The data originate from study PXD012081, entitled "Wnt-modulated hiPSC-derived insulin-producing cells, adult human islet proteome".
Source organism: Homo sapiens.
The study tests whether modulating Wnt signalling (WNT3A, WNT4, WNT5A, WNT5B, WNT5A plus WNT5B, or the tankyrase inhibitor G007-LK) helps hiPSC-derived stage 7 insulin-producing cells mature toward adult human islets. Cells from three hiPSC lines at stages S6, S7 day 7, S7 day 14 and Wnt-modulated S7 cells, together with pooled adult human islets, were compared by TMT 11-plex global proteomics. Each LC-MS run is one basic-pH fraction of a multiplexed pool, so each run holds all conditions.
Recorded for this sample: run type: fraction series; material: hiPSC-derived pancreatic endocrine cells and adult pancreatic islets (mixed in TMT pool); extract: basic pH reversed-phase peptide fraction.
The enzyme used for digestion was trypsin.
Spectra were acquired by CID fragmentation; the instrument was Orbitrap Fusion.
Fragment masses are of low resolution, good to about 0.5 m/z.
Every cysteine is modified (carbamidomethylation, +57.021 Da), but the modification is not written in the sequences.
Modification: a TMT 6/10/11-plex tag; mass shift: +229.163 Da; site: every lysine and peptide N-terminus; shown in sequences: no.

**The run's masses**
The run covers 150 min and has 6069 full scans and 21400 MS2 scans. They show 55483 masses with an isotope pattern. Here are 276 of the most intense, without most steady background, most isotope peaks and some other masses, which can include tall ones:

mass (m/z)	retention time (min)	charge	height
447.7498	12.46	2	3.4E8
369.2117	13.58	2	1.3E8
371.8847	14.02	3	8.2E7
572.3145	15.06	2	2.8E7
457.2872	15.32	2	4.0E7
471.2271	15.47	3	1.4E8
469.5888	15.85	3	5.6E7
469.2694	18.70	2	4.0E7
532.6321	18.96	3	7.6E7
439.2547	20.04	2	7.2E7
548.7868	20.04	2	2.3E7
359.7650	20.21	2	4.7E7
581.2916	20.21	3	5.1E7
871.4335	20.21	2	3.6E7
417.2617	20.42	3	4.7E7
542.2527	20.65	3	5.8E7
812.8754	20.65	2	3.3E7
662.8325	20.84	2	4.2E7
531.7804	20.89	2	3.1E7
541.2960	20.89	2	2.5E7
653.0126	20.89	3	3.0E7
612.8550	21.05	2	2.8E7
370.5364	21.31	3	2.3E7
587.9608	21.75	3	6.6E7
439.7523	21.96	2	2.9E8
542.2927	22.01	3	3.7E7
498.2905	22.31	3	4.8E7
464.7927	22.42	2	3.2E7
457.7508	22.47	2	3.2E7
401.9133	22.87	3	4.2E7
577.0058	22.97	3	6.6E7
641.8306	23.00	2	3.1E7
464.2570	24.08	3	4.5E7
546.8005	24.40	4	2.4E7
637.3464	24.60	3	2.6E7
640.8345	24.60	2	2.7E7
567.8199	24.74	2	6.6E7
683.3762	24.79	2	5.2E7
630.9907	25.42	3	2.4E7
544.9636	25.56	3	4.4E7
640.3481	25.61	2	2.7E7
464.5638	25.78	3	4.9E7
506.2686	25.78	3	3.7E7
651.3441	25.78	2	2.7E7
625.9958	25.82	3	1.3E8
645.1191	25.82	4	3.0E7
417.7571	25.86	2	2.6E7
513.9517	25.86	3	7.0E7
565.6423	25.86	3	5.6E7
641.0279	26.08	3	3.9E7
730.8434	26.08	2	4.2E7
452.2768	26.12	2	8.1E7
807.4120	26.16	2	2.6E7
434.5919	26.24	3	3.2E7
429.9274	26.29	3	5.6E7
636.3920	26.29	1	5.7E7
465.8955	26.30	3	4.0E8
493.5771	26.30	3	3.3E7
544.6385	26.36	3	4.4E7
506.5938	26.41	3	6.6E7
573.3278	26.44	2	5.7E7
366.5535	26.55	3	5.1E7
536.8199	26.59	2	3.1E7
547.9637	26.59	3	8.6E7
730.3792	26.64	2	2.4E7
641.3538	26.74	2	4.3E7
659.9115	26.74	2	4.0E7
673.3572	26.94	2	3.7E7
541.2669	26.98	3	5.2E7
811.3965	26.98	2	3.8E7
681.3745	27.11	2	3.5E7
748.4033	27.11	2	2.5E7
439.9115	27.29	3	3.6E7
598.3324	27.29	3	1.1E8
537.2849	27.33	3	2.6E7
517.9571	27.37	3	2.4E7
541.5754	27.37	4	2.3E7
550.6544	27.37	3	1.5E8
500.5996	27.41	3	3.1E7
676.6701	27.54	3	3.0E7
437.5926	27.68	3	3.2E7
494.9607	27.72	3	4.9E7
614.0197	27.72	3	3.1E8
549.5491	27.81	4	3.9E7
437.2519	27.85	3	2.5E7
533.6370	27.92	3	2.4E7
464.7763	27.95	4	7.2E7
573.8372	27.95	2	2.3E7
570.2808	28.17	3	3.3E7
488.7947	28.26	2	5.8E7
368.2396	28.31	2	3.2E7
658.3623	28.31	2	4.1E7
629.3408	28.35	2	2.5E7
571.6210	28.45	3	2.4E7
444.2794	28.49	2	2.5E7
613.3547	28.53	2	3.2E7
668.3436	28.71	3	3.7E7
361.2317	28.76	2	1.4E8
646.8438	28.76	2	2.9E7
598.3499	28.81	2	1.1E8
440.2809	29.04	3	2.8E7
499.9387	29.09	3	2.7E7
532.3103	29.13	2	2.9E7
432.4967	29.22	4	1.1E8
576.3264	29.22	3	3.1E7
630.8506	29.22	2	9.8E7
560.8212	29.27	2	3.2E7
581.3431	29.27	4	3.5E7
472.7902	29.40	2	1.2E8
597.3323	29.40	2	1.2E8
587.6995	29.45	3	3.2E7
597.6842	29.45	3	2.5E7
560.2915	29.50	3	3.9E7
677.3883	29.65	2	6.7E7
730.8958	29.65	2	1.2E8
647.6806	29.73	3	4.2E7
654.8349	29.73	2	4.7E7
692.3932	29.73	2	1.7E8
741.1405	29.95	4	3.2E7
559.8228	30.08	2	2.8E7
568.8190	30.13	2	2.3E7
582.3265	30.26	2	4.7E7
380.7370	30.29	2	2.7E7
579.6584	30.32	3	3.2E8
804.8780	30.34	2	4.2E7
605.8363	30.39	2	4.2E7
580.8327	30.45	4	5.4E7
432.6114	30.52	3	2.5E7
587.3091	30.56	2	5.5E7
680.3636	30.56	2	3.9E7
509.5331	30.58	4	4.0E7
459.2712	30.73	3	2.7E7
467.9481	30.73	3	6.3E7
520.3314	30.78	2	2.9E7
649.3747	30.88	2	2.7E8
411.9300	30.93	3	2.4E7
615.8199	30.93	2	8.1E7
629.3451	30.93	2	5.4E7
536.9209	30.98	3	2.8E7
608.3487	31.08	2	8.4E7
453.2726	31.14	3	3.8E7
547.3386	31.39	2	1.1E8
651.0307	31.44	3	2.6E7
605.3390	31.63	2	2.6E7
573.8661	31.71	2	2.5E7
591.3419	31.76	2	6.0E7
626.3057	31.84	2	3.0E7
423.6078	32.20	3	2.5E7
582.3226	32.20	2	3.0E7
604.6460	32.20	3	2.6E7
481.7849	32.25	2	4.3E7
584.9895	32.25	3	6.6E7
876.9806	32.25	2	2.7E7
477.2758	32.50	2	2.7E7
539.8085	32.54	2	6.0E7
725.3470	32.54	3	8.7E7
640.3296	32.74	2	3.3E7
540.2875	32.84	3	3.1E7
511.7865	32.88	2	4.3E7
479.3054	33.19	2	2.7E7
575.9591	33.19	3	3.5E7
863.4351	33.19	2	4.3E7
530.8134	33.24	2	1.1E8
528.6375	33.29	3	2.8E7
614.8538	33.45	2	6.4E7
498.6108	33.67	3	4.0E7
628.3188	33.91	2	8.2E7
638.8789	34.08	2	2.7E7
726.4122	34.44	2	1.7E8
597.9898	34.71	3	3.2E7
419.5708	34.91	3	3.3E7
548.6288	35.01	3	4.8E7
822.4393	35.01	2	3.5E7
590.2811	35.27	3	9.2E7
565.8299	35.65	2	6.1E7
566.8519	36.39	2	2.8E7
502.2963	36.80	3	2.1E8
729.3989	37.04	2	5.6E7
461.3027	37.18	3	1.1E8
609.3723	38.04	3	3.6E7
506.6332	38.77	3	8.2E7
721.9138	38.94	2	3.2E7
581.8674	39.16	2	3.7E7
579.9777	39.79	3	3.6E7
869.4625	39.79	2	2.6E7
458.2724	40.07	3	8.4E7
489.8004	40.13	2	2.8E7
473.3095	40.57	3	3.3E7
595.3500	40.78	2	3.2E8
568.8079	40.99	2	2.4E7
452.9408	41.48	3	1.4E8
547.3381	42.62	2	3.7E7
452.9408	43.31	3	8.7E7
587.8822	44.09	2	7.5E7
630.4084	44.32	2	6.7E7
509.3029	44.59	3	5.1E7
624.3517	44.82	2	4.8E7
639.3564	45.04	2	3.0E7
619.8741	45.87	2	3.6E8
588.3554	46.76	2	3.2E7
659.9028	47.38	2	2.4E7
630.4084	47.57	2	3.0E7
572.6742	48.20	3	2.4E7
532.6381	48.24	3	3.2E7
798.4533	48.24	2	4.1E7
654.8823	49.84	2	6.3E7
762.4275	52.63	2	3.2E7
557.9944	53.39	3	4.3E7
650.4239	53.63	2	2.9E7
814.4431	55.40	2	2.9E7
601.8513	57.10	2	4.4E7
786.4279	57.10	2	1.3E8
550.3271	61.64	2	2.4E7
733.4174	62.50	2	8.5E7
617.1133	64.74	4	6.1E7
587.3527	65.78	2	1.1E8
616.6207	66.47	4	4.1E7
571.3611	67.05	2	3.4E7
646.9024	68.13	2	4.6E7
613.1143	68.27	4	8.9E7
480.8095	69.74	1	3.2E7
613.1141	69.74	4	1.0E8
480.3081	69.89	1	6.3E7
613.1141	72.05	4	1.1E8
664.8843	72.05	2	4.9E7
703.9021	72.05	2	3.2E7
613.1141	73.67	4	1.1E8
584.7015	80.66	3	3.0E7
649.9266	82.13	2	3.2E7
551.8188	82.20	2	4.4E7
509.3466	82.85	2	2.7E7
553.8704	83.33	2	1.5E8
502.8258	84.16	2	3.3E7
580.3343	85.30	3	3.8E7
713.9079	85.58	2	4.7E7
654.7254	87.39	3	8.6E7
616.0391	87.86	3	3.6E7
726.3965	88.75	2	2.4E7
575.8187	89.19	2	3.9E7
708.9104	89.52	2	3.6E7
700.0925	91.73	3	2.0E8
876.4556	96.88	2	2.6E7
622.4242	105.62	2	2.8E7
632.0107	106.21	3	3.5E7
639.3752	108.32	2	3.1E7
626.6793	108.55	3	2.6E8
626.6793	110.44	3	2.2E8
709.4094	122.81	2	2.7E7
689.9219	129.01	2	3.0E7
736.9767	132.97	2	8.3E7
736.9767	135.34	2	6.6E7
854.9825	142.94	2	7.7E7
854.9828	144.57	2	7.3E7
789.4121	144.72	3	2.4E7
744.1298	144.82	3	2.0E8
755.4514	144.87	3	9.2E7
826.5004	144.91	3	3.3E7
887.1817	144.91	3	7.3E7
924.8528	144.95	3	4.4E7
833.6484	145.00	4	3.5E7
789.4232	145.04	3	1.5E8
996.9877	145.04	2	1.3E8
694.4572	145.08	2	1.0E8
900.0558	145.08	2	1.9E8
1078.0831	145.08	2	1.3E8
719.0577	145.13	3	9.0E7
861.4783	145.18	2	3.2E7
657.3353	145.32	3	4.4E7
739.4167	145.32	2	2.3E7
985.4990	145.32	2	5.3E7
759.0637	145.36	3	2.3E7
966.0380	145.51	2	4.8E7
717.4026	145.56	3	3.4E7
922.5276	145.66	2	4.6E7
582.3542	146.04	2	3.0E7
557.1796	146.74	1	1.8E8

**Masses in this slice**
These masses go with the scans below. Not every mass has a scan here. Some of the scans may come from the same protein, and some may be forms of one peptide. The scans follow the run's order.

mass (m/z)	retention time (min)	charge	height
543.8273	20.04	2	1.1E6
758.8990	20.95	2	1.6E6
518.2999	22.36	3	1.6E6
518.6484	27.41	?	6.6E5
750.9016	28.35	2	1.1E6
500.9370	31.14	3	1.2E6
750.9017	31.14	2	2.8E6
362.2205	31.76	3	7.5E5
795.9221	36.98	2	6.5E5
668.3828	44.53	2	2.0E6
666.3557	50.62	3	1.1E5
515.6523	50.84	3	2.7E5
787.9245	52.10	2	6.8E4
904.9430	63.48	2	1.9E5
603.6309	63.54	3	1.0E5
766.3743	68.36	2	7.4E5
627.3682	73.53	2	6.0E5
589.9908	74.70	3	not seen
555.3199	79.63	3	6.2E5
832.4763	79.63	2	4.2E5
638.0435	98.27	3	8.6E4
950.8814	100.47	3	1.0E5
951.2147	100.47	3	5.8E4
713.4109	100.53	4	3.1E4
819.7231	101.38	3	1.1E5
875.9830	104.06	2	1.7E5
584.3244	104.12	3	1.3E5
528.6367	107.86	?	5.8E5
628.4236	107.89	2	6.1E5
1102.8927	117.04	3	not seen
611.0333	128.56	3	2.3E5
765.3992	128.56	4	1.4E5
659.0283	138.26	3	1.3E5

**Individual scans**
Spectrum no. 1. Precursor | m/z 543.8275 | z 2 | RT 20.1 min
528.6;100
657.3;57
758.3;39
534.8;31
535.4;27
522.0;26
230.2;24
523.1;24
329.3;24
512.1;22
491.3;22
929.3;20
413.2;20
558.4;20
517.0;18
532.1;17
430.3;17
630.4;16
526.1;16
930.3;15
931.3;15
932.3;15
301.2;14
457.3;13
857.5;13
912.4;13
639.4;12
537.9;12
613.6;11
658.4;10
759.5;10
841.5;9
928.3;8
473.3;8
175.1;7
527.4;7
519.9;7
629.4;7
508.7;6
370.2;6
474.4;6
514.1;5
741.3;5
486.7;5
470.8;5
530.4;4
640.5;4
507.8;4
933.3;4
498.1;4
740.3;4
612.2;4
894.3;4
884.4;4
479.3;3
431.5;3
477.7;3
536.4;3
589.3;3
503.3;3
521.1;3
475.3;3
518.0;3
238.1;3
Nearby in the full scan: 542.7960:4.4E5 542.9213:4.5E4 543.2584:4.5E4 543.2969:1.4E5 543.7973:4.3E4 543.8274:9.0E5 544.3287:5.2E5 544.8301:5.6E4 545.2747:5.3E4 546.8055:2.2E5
Explained peaks:
- y1 +R, 175.1
- y4 +PSA, 430.3
- y6 +TV, 630.4
- y7 +Q, 758.3
- b1 +V, 329.3
- b2 +Q, 457.3
- b3 +T, 558.4
- b4 +V, 657.3
- b6 +PS, 841.5
- y4-NH3, 413.2
- y7-NH3, 741.3
- b4-H2O, 639.4
- a1, 301.2
- a3, 530.4
- a4, 629.4
- prec-H2O²⁺, 534.8
- b4+i, 658.4
- y7+i, 759.5
Candidate: VQTVPSAR, 0.99
Source protein: Speckle targeted PIP5K1A-regulated poly(A) polymerase (TUT1, Q9H6E5)

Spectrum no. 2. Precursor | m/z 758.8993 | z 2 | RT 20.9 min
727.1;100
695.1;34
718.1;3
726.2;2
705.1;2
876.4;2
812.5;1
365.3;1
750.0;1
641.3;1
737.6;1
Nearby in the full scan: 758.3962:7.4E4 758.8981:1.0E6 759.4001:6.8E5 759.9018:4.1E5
Explained peaks:
- b3 +YM[Oxidation]T, 641.3
Candidate: YM[Oxidation]TPM[Oxidation]QQK, 0.60
Source protein: Protein polybromo-1 (PBRM1, Q86U86), if the peptide is right

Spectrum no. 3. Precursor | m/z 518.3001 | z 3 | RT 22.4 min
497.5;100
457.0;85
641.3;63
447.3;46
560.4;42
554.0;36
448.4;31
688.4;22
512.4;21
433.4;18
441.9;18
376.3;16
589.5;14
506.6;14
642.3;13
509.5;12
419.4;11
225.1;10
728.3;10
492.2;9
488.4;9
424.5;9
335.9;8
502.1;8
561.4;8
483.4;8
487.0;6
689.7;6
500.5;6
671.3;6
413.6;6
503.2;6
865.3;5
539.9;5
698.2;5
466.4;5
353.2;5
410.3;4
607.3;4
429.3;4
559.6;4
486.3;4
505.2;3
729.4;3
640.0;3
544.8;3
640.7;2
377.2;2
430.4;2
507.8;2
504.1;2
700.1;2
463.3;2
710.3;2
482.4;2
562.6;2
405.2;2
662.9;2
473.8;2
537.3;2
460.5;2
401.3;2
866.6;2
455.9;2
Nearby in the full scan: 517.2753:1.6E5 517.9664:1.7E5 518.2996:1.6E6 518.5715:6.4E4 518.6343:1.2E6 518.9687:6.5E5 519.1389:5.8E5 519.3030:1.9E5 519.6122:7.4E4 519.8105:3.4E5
Explained peaks:
- y1 +K, 376.3
- y2 +A, 447.3
- y3 +L, 560.4
- y4 +Q, 688.4
- y6²⁺ +SH, 457.0
- b5, 641.3
- b6 +S, 728.3
- b7²⁺ +H, 433.4
- b8²⁺ +Q, 497.5
- b9²⁺ +L, 554.0
- b8-H2O²⁺, 488.4
- b10²⁺ or y9-H2O²⁺, 589.5
- prec-H2O³⁺, 512.4
- y1+i, 377.2
- y3+i, 561.4
- b5+i, 642.3
- b6+i, 729.4
Candidate: GAAPDSHQLAK, 0.99
Source protein: Speckle targeted PIP5K1A-regulated poly(A) polymerase (TUT1, Q9H6E5)

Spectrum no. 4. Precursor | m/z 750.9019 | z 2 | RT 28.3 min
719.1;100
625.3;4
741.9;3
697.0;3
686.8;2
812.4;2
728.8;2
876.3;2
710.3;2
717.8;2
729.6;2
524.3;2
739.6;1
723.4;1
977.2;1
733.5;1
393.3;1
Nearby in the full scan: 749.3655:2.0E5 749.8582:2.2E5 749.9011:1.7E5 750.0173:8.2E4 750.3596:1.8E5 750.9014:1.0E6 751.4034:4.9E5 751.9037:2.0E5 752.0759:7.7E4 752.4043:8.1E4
Explained peaks:
- y5, 876.3
- b1 +Y, 393.3
- b2 +M, 524.3
- b3 +T, 625.3
- prec-H2O²⁺, 741.9
Candidate: YMTPM[Oxidation]QQK, 0.90
Source protein: Protein polybromo-1 (PBRM1, Q86U86)

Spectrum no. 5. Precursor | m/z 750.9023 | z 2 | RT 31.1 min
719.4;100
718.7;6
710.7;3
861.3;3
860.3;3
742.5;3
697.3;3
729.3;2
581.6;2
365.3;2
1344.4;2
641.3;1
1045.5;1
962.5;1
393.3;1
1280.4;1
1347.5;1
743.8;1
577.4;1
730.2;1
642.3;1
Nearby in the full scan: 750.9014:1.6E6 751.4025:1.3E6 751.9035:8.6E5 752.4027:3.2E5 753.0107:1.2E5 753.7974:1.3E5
Explained peaks:
- y5, 860.3
- b1 +Y, 393.3
- b3 +M[Oxidation]T, 641.3
- a1, 365.3
Candidate: YM[Oxidation]TPMQQK, 0.90
Source protein: Protein polybromo-1 (PBRM1, Q86U86)

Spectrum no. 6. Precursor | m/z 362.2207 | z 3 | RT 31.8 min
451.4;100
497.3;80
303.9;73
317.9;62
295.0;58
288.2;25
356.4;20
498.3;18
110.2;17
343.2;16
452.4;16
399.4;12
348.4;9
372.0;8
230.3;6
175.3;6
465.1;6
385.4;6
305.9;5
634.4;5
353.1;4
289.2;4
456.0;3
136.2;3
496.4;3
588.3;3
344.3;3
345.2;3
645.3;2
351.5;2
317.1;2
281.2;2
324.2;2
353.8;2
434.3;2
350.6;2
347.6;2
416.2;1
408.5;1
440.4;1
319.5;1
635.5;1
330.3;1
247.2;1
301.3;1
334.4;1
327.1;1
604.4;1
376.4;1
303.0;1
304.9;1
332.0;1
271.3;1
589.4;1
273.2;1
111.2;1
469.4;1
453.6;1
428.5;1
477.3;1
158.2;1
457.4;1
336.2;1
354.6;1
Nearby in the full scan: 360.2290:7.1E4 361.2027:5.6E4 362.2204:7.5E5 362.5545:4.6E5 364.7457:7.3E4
Explained peaks:
- y1 +R, 175.3
- y2 +L, 288.2
- y3 +Y, 451.4
- y4 +H, 588.3
- y4²⁺, 295.0
- y5 +G, 645.3
- y6²⁺ +P, 372.0
- b1 +L, 343.2
- b3 +PG, 497.3
- b4 +H, 634.4
- b4²⁺, 317.9
- b5²⁺ +Y, 399.4
- b6²⁺ +L, 456.0
- prec-H2O³⁺, 356.4
- immonium H, 110.2
- immonium Y, 136.2
- y3+i, 452.4
- b3+i, 498.3
- y4+i, 589.4
- b4+i, 635.5
Candidate: LPGHYLR, 0.99
Source protein: Large ribosomal subunit protein bL28m (MRPL28, Q13084)

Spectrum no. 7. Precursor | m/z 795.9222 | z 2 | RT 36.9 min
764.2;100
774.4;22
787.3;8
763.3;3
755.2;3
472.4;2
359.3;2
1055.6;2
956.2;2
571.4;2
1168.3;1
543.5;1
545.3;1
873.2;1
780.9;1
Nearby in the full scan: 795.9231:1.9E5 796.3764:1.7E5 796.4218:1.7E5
Explained peaks:
- y5, 545.3
- y7 +TQ, 774.4
- b1 +E, 359.3
- b2 +I, 472.4
- b3 +V, 571.4
- prec-H2O²⁺, 787.3
Candidate: EIVM[Oxidation]VTQGPSER, 0.99
Source protein: Liprin-beta-2 (PPFIBP2, Q8ND30)

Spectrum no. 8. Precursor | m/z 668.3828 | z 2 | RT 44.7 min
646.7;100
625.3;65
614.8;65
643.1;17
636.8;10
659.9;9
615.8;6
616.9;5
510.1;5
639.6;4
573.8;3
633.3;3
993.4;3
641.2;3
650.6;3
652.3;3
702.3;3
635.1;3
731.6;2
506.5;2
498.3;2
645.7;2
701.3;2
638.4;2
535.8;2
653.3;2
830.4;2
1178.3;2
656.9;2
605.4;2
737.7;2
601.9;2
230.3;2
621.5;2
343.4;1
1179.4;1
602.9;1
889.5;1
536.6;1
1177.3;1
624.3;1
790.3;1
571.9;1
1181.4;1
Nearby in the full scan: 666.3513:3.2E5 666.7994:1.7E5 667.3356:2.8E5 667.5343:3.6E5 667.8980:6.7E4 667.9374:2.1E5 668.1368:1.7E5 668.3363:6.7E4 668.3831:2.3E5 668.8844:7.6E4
Explained peaks:
- y7, 731.6
- y9 +YV, 993.4
- b2 +LY, 506.5
- y6-NH3, 643.1
Candidate: LYVANVGTNR, 0.90
Source protein: TGF-beta-activated kinase 1 and MAP3K7-binding protein 1 (TAB1, Q15750)

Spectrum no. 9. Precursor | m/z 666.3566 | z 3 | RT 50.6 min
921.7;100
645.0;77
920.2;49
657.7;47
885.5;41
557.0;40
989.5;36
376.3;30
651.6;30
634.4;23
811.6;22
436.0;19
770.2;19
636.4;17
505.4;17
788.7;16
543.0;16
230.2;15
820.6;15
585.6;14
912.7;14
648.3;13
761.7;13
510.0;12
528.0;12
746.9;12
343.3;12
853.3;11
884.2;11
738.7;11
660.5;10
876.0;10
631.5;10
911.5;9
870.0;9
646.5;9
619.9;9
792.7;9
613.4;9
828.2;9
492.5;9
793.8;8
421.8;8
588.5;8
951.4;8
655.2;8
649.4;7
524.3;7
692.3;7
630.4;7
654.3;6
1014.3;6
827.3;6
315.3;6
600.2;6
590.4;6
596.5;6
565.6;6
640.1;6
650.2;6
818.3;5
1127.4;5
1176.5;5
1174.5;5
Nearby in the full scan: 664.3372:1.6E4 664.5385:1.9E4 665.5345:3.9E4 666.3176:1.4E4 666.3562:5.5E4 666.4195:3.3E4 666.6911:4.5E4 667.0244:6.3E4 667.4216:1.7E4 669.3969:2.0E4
Explained peaks:
- y1 +K, 376.3
- y2 +E, 505.4
- y5 +GCY, 885.5
- b3 +NLR, 613.4
- b5²⁺ +QE, 436.0
- b6²⁺ +L, 492.5
- b7²⁺ +E, 557.0
- b10²⁺ +GCY, 746.9
- b11²⁺ +E, 811.6
- y8-H2O²⁺, 619.9
- b3-NH3, 596.5
- b8²⁺ or a3, 585.6
- prec-H2O³⁺, 660.5
Candidate: NLRQELEGCYEK, 0.99
Source protein: Angiomotin (AMOT, Q4VCS5)

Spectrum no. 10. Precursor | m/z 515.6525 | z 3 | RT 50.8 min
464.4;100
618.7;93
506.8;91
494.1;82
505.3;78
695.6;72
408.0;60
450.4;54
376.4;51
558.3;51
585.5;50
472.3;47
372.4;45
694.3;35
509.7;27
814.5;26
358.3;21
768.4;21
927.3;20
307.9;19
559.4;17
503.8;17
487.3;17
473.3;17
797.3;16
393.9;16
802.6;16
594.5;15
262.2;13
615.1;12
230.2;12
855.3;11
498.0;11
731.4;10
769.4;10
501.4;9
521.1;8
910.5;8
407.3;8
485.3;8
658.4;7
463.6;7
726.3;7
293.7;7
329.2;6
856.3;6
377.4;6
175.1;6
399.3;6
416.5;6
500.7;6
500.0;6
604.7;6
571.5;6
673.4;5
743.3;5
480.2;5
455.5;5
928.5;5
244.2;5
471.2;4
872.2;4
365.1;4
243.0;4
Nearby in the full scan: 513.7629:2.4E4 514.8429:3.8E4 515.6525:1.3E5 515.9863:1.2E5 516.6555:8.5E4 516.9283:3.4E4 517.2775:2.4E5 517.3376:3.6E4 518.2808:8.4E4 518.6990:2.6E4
Explained peaks:
- y1 +K, 376.4
- y2 +E, 505.3
- y5 +AIL, 802.6
- b2 +RV, 485.3
- b3²⁺ +E, 307.9
- b4 +E, 743.3
- b4²⁺, 372.4
- b5 +A, 814.5
- b5²⁺, 408.0
- b6²⁺ +I, 464.4
- b7²⁺ +L, 521.1
- b8²⁺ +E, 585.5
- y2-H2O, 487.3
- y8-H2O²⁺, 571.5
- b6-NH3, 910.5
- a1 or y1-H2O, 358.3
- prec-H2O³⁺, 509.7
- y1+i, 377.4
Candidate: RVEEAILEK, 0.99
Source protein: Coiled-coil domain-containing protein 127 (CCDC127, Q96BQ5)

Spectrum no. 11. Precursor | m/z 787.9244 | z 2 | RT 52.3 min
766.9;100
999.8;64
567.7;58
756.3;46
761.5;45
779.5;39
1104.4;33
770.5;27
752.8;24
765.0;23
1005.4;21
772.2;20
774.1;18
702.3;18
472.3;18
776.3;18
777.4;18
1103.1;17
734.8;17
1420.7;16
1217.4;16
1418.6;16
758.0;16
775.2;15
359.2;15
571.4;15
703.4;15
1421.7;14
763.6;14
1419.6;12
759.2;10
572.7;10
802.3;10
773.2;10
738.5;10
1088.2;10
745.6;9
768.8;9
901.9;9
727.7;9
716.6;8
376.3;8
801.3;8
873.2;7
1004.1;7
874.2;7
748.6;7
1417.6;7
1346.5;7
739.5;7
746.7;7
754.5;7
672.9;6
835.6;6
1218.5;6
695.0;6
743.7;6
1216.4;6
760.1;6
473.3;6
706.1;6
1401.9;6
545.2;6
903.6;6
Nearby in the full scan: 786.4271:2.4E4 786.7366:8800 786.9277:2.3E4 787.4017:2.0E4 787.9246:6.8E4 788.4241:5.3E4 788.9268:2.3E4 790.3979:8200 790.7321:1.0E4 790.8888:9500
Compared with scan 7, this peptide measures about 16.00 Da lighter. Shared peaks include scan 7's b1, b2, b3, y5 and y7.
Explained peaks:
- y5, 545.2
- y7 +TQ, 774.1
- b1 +E, 359.2
- b2 +I, 472.3
- b3 +V, 571.4
- b4 +M, 702.3
- b5 +V, 801.3
- b2+i, 473.3
Candidate: EIVMVTQGPSER, 0.99
Source protein: Liprin-beta-2 (PPFIBP2, Q8ND30)

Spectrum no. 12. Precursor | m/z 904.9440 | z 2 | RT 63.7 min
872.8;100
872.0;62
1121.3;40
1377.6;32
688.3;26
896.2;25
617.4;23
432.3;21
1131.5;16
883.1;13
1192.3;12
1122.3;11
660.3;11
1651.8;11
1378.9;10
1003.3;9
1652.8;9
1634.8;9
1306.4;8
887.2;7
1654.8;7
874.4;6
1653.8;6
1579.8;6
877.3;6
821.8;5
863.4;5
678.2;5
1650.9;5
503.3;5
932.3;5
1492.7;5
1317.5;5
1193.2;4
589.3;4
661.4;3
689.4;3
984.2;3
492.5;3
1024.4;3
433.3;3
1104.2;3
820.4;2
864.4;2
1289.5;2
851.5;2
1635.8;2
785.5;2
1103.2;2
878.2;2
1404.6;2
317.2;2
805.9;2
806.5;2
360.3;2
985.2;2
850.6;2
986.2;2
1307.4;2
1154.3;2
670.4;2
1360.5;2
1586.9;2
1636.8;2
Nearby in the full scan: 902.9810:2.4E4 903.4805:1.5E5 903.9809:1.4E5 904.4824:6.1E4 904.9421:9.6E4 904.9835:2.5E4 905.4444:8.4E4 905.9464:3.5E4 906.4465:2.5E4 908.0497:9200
Explained peaks:
- y5, 678.2
- y7 +AQ, 877.3
- y8 +F, 1024.4
- y9 +P, 1121.3
- y10 +A, 1192.3
- y11 +N, 1306.4
- y12 +A, 1377.6
- y13 +D, 1492.7
- b1 +S, 317.2
- b2 +D, 432.3
- b3 +A, 503.3
- b4 +N, 617.4
- b5 +A, 688.3
- b6 +P, 785.5
- b7 +F, 932.3
- b8 +A, 1003.3
- b9 +Q, 1131.5
- b10 +W, 1317.5
- b11 +S, 1404.6
- b13 +TE, 1634.8
- y12-NH3, 1360.5
- b5-H2O, 670.4
- a4, 589.3
- a5 or y5-H2O, 660.3
- b2+i, 433.3
- y7+i, 878.2
- y9+i, 1122.3
- y10+i, 1193.2
- y11+i, 1307.4
- b13+i, 1635.8
Candidate: SDANAPFAQWSTER, 0.99
Source protein: Liprin-beta-2 (PPFIBP2, Q8ND30)

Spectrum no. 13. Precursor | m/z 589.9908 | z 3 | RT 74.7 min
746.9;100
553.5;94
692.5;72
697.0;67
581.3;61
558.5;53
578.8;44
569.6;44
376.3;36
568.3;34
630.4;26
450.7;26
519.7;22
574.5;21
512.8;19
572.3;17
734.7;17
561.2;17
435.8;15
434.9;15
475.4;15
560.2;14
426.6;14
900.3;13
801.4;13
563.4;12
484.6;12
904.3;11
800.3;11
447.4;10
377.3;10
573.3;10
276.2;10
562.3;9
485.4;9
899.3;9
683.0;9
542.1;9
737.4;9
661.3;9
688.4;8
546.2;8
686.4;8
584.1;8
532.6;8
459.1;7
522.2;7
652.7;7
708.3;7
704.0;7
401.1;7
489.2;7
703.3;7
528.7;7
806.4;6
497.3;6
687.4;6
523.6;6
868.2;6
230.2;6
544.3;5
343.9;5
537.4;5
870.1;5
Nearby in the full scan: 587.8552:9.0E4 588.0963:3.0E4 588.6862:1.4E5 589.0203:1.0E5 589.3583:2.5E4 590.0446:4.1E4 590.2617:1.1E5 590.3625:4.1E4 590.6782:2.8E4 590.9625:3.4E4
Explained peaks:
- y1 +K, 376.3
- y2 +A, 447.4
- y3 +N, 561.2
- y4 +M[Oxidation], 708.3
- y5 +C, 868.2
- y5²⁺, 434.9
- y6²⁺ +V, 484.6
- y7²⁺ +N[Deamidated], 542.1
- b4, 686.4
- b5 +N[Deamidated], 801.4
- b5²⁺, 401.1
- b6 +V, 900.3
- b6²⁺, 450.7
- b9²⁺ +CM[Oxidation]N, 661.3
- b10²⁺ +A, 697.0
- y3-NH3, 544.3
- prec-H2O³⁺, 584.1
- y1+i, 377.3
Candidate: TELLN[Deamidated]VCM[Oxidation]NAK, 0.60; else TELLNVCM[Oxidation]NAK at M+1, 0.25
Source protein: Folate receptor alpha (FOLR1, P15328)

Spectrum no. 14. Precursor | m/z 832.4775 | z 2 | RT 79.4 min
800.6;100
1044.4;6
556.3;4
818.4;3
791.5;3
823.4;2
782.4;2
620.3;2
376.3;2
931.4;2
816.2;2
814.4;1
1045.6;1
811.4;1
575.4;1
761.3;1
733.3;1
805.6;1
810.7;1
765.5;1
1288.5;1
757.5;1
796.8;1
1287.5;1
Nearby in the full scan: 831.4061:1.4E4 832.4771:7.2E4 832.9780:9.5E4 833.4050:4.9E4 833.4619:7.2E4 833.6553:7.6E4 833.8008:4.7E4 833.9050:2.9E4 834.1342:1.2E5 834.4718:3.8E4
Explained peaks:
- y5, 761.3
- y6 +G, 818.4
- y8 +LL, 1044.4
- b4, 620.3
- prec-H2O²⁺, 823.4
- y8+i, 1045.6
Candidate: M[Oxidation]GADLLGSVQAK, 0.99
Source protein: CLIP-associating protein 1 (CLASP1, Q7Z460) (or a close relative)

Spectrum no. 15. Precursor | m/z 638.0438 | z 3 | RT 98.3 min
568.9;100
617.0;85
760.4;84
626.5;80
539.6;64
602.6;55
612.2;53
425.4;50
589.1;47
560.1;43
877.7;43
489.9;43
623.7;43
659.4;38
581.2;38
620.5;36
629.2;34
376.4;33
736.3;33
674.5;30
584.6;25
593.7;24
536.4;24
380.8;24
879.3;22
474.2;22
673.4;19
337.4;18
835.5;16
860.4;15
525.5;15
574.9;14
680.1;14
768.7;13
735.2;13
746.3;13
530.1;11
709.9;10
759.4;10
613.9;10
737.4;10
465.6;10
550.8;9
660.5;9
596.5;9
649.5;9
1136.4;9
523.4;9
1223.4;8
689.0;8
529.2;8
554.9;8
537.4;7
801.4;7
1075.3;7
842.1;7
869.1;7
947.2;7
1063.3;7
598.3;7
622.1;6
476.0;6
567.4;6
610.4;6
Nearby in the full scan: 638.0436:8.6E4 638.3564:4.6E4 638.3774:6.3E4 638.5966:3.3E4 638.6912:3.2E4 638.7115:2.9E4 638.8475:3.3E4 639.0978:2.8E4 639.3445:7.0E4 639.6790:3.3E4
Explained peaks:
- y1 +K, 376.4
- y2 +C, 536.4
- y3 +L, 649.5
- y4 +S, 736.3
- y5 +V, 835.5
- b3²⁺ +KFD, 425.4
- b4²⁺ +E, 489.9
- b5²⁺ +V, 539.6
- b6²⁺ +V, 589.1
- b8²⁺ +SL, 689.0
- y7-H2O²⁺, 523.4
- b7-H2O²⁺, 623.7
- b8-H2O²⁺, 680.1
- y2+i, 537.4
- y4+i, 737.4
Candidate: KFDEVVSLCK, 0.99
Source protein: GPI ethanolamine phosphate transferase 1 (PIGN, O95427)

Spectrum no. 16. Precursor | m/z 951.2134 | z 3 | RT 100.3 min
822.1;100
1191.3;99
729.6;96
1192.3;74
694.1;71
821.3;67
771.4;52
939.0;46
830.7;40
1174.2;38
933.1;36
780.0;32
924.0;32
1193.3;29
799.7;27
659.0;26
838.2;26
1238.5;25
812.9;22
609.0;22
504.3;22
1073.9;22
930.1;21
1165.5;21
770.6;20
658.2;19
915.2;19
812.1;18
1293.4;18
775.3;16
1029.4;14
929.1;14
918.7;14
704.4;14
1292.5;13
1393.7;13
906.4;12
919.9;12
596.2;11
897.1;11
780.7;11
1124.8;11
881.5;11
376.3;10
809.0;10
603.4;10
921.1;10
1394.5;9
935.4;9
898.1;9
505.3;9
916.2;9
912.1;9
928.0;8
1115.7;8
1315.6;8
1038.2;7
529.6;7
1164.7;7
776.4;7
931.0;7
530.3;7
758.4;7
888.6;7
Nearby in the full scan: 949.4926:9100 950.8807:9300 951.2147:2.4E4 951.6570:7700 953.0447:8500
Explained peaks:
- y1 +K, 376.3
- y2 +Q, 504.3
- y3 +V, 603.4
- y4 +T, 704.4
- y5 +A, 775.3
- y6 +M, 906.4
- y9 +PTS, 1191.3
- y11 +TT, 1393.7
- y16²⁺, 897.1
- b6²⁺, 529.6
- b8²⁺ +SA, 609.0
- b9 +V, 1315.6
- b10²⁺ +A, 694.1
- b12²⁺ +AT, 780.0
- b13²⁺ +T, 830.7
- b19²⁺, 1124.8
- b20²⁺ +V, 1174.2
- b21²⁺ +Q, 1238.5
- y5-NH3, 758.4
- b19-H2O²⁺, 1115.7
- b11²⁺ or a3, 729.6
- y2+i, 505.3
- y5+i, 776.4
- y9+i, 1192.3
- y11+i, 1394.5
Candidate: KVASVDSAVAATTPTSMATVQK at M+1, 0.99
Source protein: Protein CUSTOS (CUSTOS, Q96C57)

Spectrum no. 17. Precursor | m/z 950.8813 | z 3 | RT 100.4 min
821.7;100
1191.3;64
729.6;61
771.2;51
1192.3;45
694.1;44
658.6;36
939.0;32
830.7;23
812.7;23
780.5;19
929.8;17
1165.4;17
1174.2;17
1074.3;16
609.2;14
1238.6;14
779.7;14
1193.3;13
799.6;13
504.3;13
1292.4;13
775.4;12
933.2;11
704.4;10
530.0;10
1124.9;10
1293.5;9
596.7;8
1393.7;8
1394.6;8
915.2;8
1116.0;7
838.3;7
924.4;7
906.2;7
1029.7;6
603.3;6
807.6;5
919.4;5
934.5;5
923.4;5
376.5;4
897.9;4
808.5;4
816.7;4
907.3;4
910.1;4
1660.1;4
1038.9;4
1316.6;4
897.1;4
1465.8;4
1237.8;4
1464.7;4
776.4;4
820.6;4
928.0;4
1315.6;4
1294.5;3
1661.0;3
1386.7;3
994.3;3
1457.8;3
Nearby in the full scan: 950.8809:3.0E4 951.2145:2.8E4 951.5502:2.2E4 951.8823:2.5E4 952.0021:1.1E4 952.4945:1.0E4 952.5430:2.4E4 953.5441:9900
Explained peaks:
- y2 +QK, 504.3
- y3 +V, 603.3
- y4 +T, 704.4
- y5 +A, 775.4
- y9, 1191.3
- y9²⁺, 596.7
- y10 +T, 1292.4
- y11 +T, 1393.7
- y12 +A, 1464.7
- y16²⁺, 897.1
- b6²⁺, 530.0
- b8²⁺ +SA, 609.2
- b9 +V, 1315.6
- b10 +A, 1386.7
- b10²⁺, 694.1
- b11 +A, 1457.8
- b11²⁺, 729.6
- b12²⁺ +T, 779.7
- b13 +T, 1660.1
- b13²⁺, 830.7
- b15²⁺ +PT, 929.8
- b18²⁺ +SMA, 1074.3
- b19²⁺ +T, 1124.9
- b20²⁺ +V, 1174.2
- b21²⁺ +Q, 1238.6
- b12-H2O²⁺, 771.2
- b13-H2O²⁺, 821.7
- b9²⁺ or a2, 658.6
- y5+i, 776.4
- y9+i, 1192.3
- y10+i, 1293.5
- y11+i, 1394.6
- y12+i, 1465.8
- b13+i, 1661.0
Candidate: KVASVDSAVAATTPTSMATVQK, 0.99
Source protein: Protein CUSTOS (CUSTOS, Q96C57)

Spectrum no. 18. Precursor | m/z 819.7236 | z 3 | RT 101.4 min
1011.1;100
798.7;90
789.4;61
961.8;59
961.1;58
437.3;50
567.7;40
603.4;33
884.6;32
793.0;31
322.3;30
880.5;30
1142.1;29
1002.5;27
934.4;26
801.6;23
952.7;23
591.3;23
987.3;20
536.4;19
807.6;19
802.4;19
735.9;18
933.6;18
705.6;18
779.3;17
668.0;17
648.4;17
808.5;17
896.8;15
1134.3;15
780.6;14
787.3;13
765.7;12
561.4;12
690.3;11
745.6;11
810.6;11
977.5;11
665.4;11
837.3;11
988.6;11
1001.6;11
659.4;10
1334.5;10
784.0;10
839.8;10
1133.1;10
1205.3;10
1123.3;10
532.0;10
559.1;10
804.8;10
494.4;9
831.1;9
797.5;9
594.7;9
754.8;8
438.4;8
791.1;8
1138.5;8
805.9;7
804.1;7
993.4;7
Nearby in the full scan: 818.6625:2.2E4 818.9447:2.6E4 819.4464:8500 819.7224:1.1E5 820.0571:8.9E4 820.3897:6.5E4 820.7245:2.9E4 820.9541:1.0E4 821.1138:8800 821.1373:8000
Explained peaks:
- y2 +FR, 322.3
- y3 +N[Deamidated], 437.3
- y4 +V, 536.4
- y5 +E, 665.4
- y6 +N, 779.3
- y7 +T, 880.5
- y12²⁺, 735.9
- b3 +AM[Oxidation]L, 561.4
- b5 +SG, 705.6
- b10²⁺, 603.4
- b11²⁺ +E, 668.0
- b13²⁺ +NE, 789.4
- b14²⁺ +T, 839.8
- b16²⁺ +NE, 961.8
- b17²⁺ +V, 1011.1
- b19²⁺ +N[Deamidated]F, 1142.1
- y13-H2O²⁺, 791.1
- b13-H2O²⁺, 780.6
- b14-H2O²⁺, 831.1
- b16-H2O²⁺, 952.7
- b19-H2O²⁺, 1133.1
- b4 or y5-NH3, 648.4
- y3+i, 438.4
Candidate: AM[Oxidation]LSGPGQFAENETNEVN[Deamidated]FR, 0.90; else AMLSGP[Oxidation]GQFAENETNEVN[Deamidated]FR, 0.05
Source protein: Elongin-C (ELOC, Q15369)

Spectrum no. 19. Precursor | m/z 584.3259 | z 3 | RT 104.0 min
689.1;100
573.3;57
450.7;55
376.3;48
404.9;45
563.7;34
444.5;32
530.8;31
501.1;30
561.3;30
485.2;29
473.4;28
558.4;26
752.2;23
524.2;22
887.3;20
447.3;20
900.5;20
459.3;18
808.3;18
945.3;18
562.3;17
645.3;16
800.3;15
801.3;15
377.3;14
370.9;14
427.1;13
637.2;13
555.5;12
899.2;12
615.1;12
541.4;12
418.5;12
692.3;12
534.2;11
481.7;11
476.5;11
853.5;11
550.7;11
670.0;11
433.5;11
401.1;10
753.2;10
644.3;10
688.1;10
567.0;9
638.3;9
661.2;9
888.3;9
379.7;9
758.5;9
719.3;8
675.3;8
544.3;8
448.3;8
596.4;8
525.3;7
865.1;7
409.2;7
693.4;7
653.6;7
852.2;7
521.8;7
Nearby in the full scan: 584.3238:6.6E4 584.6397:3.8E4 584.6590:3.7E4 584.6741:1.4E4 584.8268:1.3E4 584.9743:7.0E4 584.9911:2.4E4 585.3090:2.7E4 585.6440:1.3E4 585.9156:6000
Explained peaks:
- y1 +K, 376.3
- y2 +A, 447.3
- y3 +N, 561.3
- y4 +M, 692.3
- y5 +C, 852.2
- y6²⁺ +V, 476.5
- b3 +TEL, 573.3
- b5 +LN, 800.3
- b6²⁺ +V, 450.7
- y3-NH3, 544.3
- y1+i, 377.3
- y2+i, 448.3
Candidate: TELLNVCMNAK, 0.99
Source protein: Folate receptor alpha (FOLR1, P15328)

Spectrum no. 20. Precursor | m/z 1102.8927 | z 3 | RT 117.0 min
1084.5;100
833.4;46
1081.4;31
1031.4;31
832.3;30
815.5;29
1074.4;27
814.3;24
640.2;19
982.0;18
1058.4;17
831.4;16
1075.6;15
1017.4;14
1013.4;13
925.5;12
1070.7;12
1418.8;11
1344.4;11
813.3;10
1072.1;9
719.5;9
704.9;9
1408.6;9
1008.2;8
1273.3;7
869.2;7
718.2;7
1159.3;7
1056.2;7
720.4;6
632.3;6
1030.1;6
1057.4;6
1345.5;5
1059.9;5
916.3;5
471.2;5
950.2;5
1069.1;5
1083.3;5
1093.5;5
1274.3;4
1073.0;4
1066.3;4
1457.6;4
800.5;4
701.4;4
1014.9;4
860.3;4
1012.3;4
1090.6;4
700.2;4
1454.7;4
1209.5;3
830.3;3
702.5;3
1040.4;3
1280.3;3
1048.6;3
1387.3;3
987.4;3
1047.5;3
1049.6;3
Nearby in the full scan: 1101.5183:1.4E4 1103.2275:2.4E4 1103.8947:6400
Explained peaks:
- y4, 471.2
- y10, 1159.3
- y11 +N, 1273.3
- y12 +A, 1344.4
- y13 +L, 1457.6
- y20²⁺, 1072.1
- b7²⁺, 640.2
- b8 +E, 1408.6
- b8²⁺, 704.9
- b13²⁺, 925.5
- b14²⁺ +L, 982.0
- b15²⁺ +A, 1017.4
- b16²⁺ +N, 1074.4
- b22²⁺, 1418.8
- b3-H2O, 831.4
- b3-NH3, 832.3
- y11+i, 1274.3
- y12+i, 1345.5
Candidate: VYKEEGDEPGSSLLANSPLM[Oxidation]EDAPQR, 0.90
Source protein: Small G protein signaling modulator 3 (SGSM3, Q96HU1)

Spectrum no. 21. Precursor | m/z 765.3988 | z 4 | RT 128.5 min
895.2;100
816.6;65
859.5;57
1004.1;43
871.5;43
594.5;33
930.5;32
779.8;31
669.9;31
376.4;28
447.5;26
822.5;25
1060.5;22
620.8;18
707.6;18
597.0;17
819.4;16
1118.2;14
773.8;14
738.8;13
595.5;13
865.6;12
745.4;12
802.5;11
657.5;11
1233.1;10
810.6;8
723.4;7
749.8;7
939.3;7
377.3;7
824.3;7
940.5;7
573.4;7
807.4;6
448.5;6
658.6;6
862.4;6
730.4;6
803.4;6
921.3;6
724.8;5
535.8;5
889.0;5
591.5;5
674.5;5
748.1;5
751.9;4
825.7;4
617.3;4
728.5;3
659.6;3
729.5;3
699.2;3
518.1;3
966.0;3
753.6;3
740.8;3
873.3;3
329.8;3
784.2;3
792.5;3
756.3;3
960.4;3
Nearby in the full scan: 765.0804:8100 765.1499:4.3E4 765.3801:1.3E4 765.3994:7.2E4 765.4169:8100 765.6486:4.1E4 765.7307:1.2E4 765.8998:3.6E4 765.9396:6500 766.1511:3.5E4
Explained peaks:
- y1 +K, 376.4
- y2 +A, 447.5
- y3 +F, 594.5
- y4 +E, 723.4
- b6, 822.5
- b12²⁺, 674.5
- b13²⁺ +Q, 738.8
- b15²⁺ +EI, 859.5
- b16²⁺ +A, 895.2
- b17²⁺ +A, 930.5
- b18²⁺ +M[Oxidation], 1004.1
- b19²⁺ +I, 1060.5
- b20²⁺ +D, 1118.2
- b22²⁺ +TE, 1233.1
- a5, 657.5
- y1+i, 377.3
- y2+i, 448.5
- y3+i, 595.5
Candidate: ALEAAHGPGQ[Deamidated]ANQEIAAM[Oxidation]IDTEFAK, 0.50; else ALEAAHGPGQAN[Deamidated]QEIAAM[Oxidation]IDTEFAK, 0.10
Source protein: TGF-beta-activated kinase 1 and MAP3K7-binding protein 1 (TAB1, Q15750), if the peptide is right

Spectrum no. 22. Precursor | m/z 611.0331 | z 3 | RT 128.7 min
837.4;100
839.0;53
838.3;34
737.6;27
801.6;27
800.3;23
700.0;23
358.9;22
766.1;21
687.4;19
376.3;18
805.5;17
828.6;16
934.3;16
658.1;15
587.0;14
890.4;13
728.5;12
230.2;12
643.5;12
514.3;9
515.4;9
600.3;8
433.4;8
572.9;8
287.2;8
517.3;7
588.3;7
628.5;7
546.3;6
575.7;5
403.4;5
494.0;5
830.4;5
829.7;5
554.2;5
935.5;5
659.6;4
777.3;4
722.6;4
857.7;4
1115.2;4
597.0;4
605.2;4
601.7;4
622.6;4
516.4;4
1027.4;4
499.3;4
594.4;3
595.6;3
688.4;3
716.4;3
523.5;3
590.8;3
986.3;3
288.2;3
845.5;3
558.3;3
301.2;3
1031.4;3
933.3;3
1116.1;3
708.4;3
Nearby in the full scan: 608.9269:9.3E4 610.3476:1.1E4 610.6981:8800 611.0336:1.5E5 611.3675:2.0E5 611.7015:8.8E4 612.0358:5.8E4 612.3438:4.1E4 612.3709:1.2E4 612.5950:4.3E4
Explained peaks:
- y1 +K, 376.3
- y4 +ALR, 716.4
- y4²⁺, 358.9
- y5 +E, 845.5
- y7²⁺ +LW, 572.9
- y8²⁺ +V, 622.6
- y9²⁺ +A, 658.1
- y10²⁺ +E, 722.6
- y11²⁺ +S, 766.1
- b1 +A, 301.2
- b3 +SE, 517.3
- b4 +A, 588.3
- b5 +V, 687.4
- b6 +L, 800.3
- b7²⁺ +W, 494.0
- b8²⁺ +E, 558.3
- b11²⁺ +ALR, 728.5
- y2-H2O, 514.3
- y5-NH3, 828.6
- b3-H2O, 499.3
- b5+i, 688.4
- y5-NH3+i, 829.7
Candidate: ASEAVLWEALRK, 0.99
Source protein: Melanoma-associated antigen D1 (MAGED1, Q9Y5V3) (or a close relative)

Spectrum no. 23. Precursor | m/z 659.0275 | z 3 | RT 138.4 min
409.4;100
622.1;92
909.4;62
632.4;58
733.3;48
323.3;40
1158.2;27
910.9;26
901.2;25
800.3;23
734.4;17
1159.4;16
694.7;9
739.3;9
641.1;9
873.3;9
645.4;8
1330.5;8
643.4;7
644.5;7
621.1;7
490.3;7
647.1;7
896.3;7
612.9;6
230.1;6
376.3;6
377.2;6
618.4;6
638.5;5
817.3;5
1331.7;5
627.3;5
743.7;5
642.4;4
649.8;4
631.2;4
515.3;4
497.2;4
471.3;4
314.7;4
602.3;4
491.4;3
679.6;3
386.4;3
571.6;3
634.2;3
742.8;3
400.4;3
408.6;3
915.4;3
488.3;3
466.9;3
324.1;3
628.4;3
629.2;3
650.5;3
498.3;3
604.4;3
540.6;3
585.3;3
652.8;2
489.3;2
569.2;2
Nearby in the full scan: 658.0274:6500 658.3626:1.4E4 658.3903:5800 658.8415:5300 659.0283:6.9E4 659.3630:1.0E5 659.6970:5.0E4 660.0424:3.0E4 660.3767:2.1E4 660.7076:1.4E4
Explained peaks:
- y3 +LKR, 645.4
- y3²⁺, 323.3
- y5 +GN[Deamidated], 817.3
- y5²⁺, 409.4
- y6²⁺ +D, 466.9
- y8²⁺ +YF, 622.1
- b2 +FL, 490.3
- b3 +Q, 618.4
- b4 +D, 733.3
- b5 +Y, 896.3
- b7 +FD, 1158.2
- b9 +GN[Deamidated], 1330.5
- b11²⁺ +LK, 901.2
- y2-NH3, 515.3
- y11²⁺ or y5-NH3, 800.3
- b4+i, 734.4
- b7+i, 1159.4
Candidate: FLQDYFDGN[Deamidated]LKR, 0.98
Source protein: Protein disulfide-isomerase A3 (PDIA3, P30101)

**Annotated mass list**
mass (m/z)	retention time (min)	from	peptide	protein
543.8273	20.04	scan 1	VQTVPSAR	TUT1
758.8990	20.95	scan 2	YM[Oxidation]TPM[Oxidation]QQK (uncertain)	PBRM1, if the peptide is right
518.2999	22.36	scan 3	GAAPDSHQLAK	TUT1
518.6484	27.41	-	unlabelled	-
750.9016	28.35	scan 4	YMTPM[Oxidation]QQK	PBRM1
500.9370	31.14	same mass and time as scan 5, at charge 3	YM[Oxidation]TPMQQK	PBRM1
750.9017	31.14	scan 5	YM[Oxidation]TPMQQK	PBRM1
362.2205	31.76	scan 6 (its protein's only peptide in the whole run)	LPGHYLR	MRPL28 (rests on one peptide)
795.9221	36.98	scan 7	EIVM[Oxidation]VTQGPSER	PPFIBP2
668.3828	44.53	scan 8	LYVANVGTNR	TAB1
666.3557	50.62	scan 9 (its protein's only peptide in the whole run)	NLRQELEGCYEK	AMOT (rests on one peptide)
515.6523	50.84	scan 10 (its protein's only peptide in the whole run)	RVEEAILEK	CCDC127 (rests on one peptide)
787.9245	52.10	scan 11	EIVMVTQGPSER	PPFIBP2
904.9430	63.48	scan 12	SDANAPFAQWSTER	PPFIBP2
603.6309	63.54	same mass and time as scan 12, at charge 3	SDANAPFAQWSTER	PPFIBP2
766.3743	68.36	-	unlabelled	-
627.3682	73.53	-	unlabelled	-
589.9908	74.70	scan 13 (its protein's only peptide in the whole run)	TELLN[Deamidated]VCM[Oxidation]NAK (uncertain)	FOLR1 (rests on one peptide)
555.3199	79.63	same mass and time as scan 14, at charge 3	M[Oxidation]GADLLGSVQAK	CLASP1 (or a close relative)
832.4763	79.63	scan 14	M[Oxidation]GADLLGSVQAK	CLASP1 (or a close relative)
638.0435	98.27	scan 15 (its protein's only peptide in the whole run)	KFDEVVSLCK	PIGN (rests on one peptide)
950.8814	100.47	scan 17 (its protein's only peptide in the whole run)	KVASVDSAVAATTPTSMATVQK	CUSTOS (rests on one peptide)
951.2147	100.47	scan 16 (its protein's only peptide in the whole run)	KVASVDSAVAATTPTSMATVQK at M+1	CUSTOS (rests on one peptide)
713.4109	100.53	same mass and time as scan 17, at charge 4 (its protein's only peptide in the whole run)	KVASVDSAVAATTPTSMATVQK	CUSTOS (rests on one peptide)
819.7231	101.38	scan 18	AM[Oxidation]LSGPGQFAENETNEVN[Deamidated]FR (site uncertain)	ELOC
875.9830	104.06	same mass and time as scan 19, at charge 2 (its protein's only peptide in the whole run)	TELLNVCMNAK	FOLR1 (rests on one peptide)
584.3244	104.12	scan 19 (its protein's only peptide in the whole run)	TELLNVCMNAK	FOLR1 (rests on one peptide)
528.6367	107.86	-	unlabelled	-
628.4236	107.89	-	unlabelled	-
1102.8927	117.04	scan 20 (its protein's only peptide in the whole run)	VYKEEGDEPGSSLLANSPLM[Oxidation]EDAPQR	SGSM3 (rests on one peptide)
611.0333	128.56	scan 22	ASEAVLWEALRK	MAGED1 (or a close relative)
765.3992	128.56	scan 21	ALEAAHGPGQ[Deamidated]ANQEIAAM[Oxidation]IDTEFAK (only a guess)	TAB1, if the peptide is right
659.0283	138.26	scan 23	FLQDYFDGN[Deamidated]LKR	PDIA3

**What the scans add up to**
- Scans 1 and 3: 2 peptides of Speckle targeted PIP5K1A-regulated poly(A) polymerase (TUT1, Q9H6E5). These scans cover residues 141-151 and 358-365 of its 874 residues.
- Scans 7, 11 and 12: 2 peptides of Liprin-beta-2 (PPFIBP2, Q8ND30). These scans cover residues 315-326 and 549-562 of its 876 residues.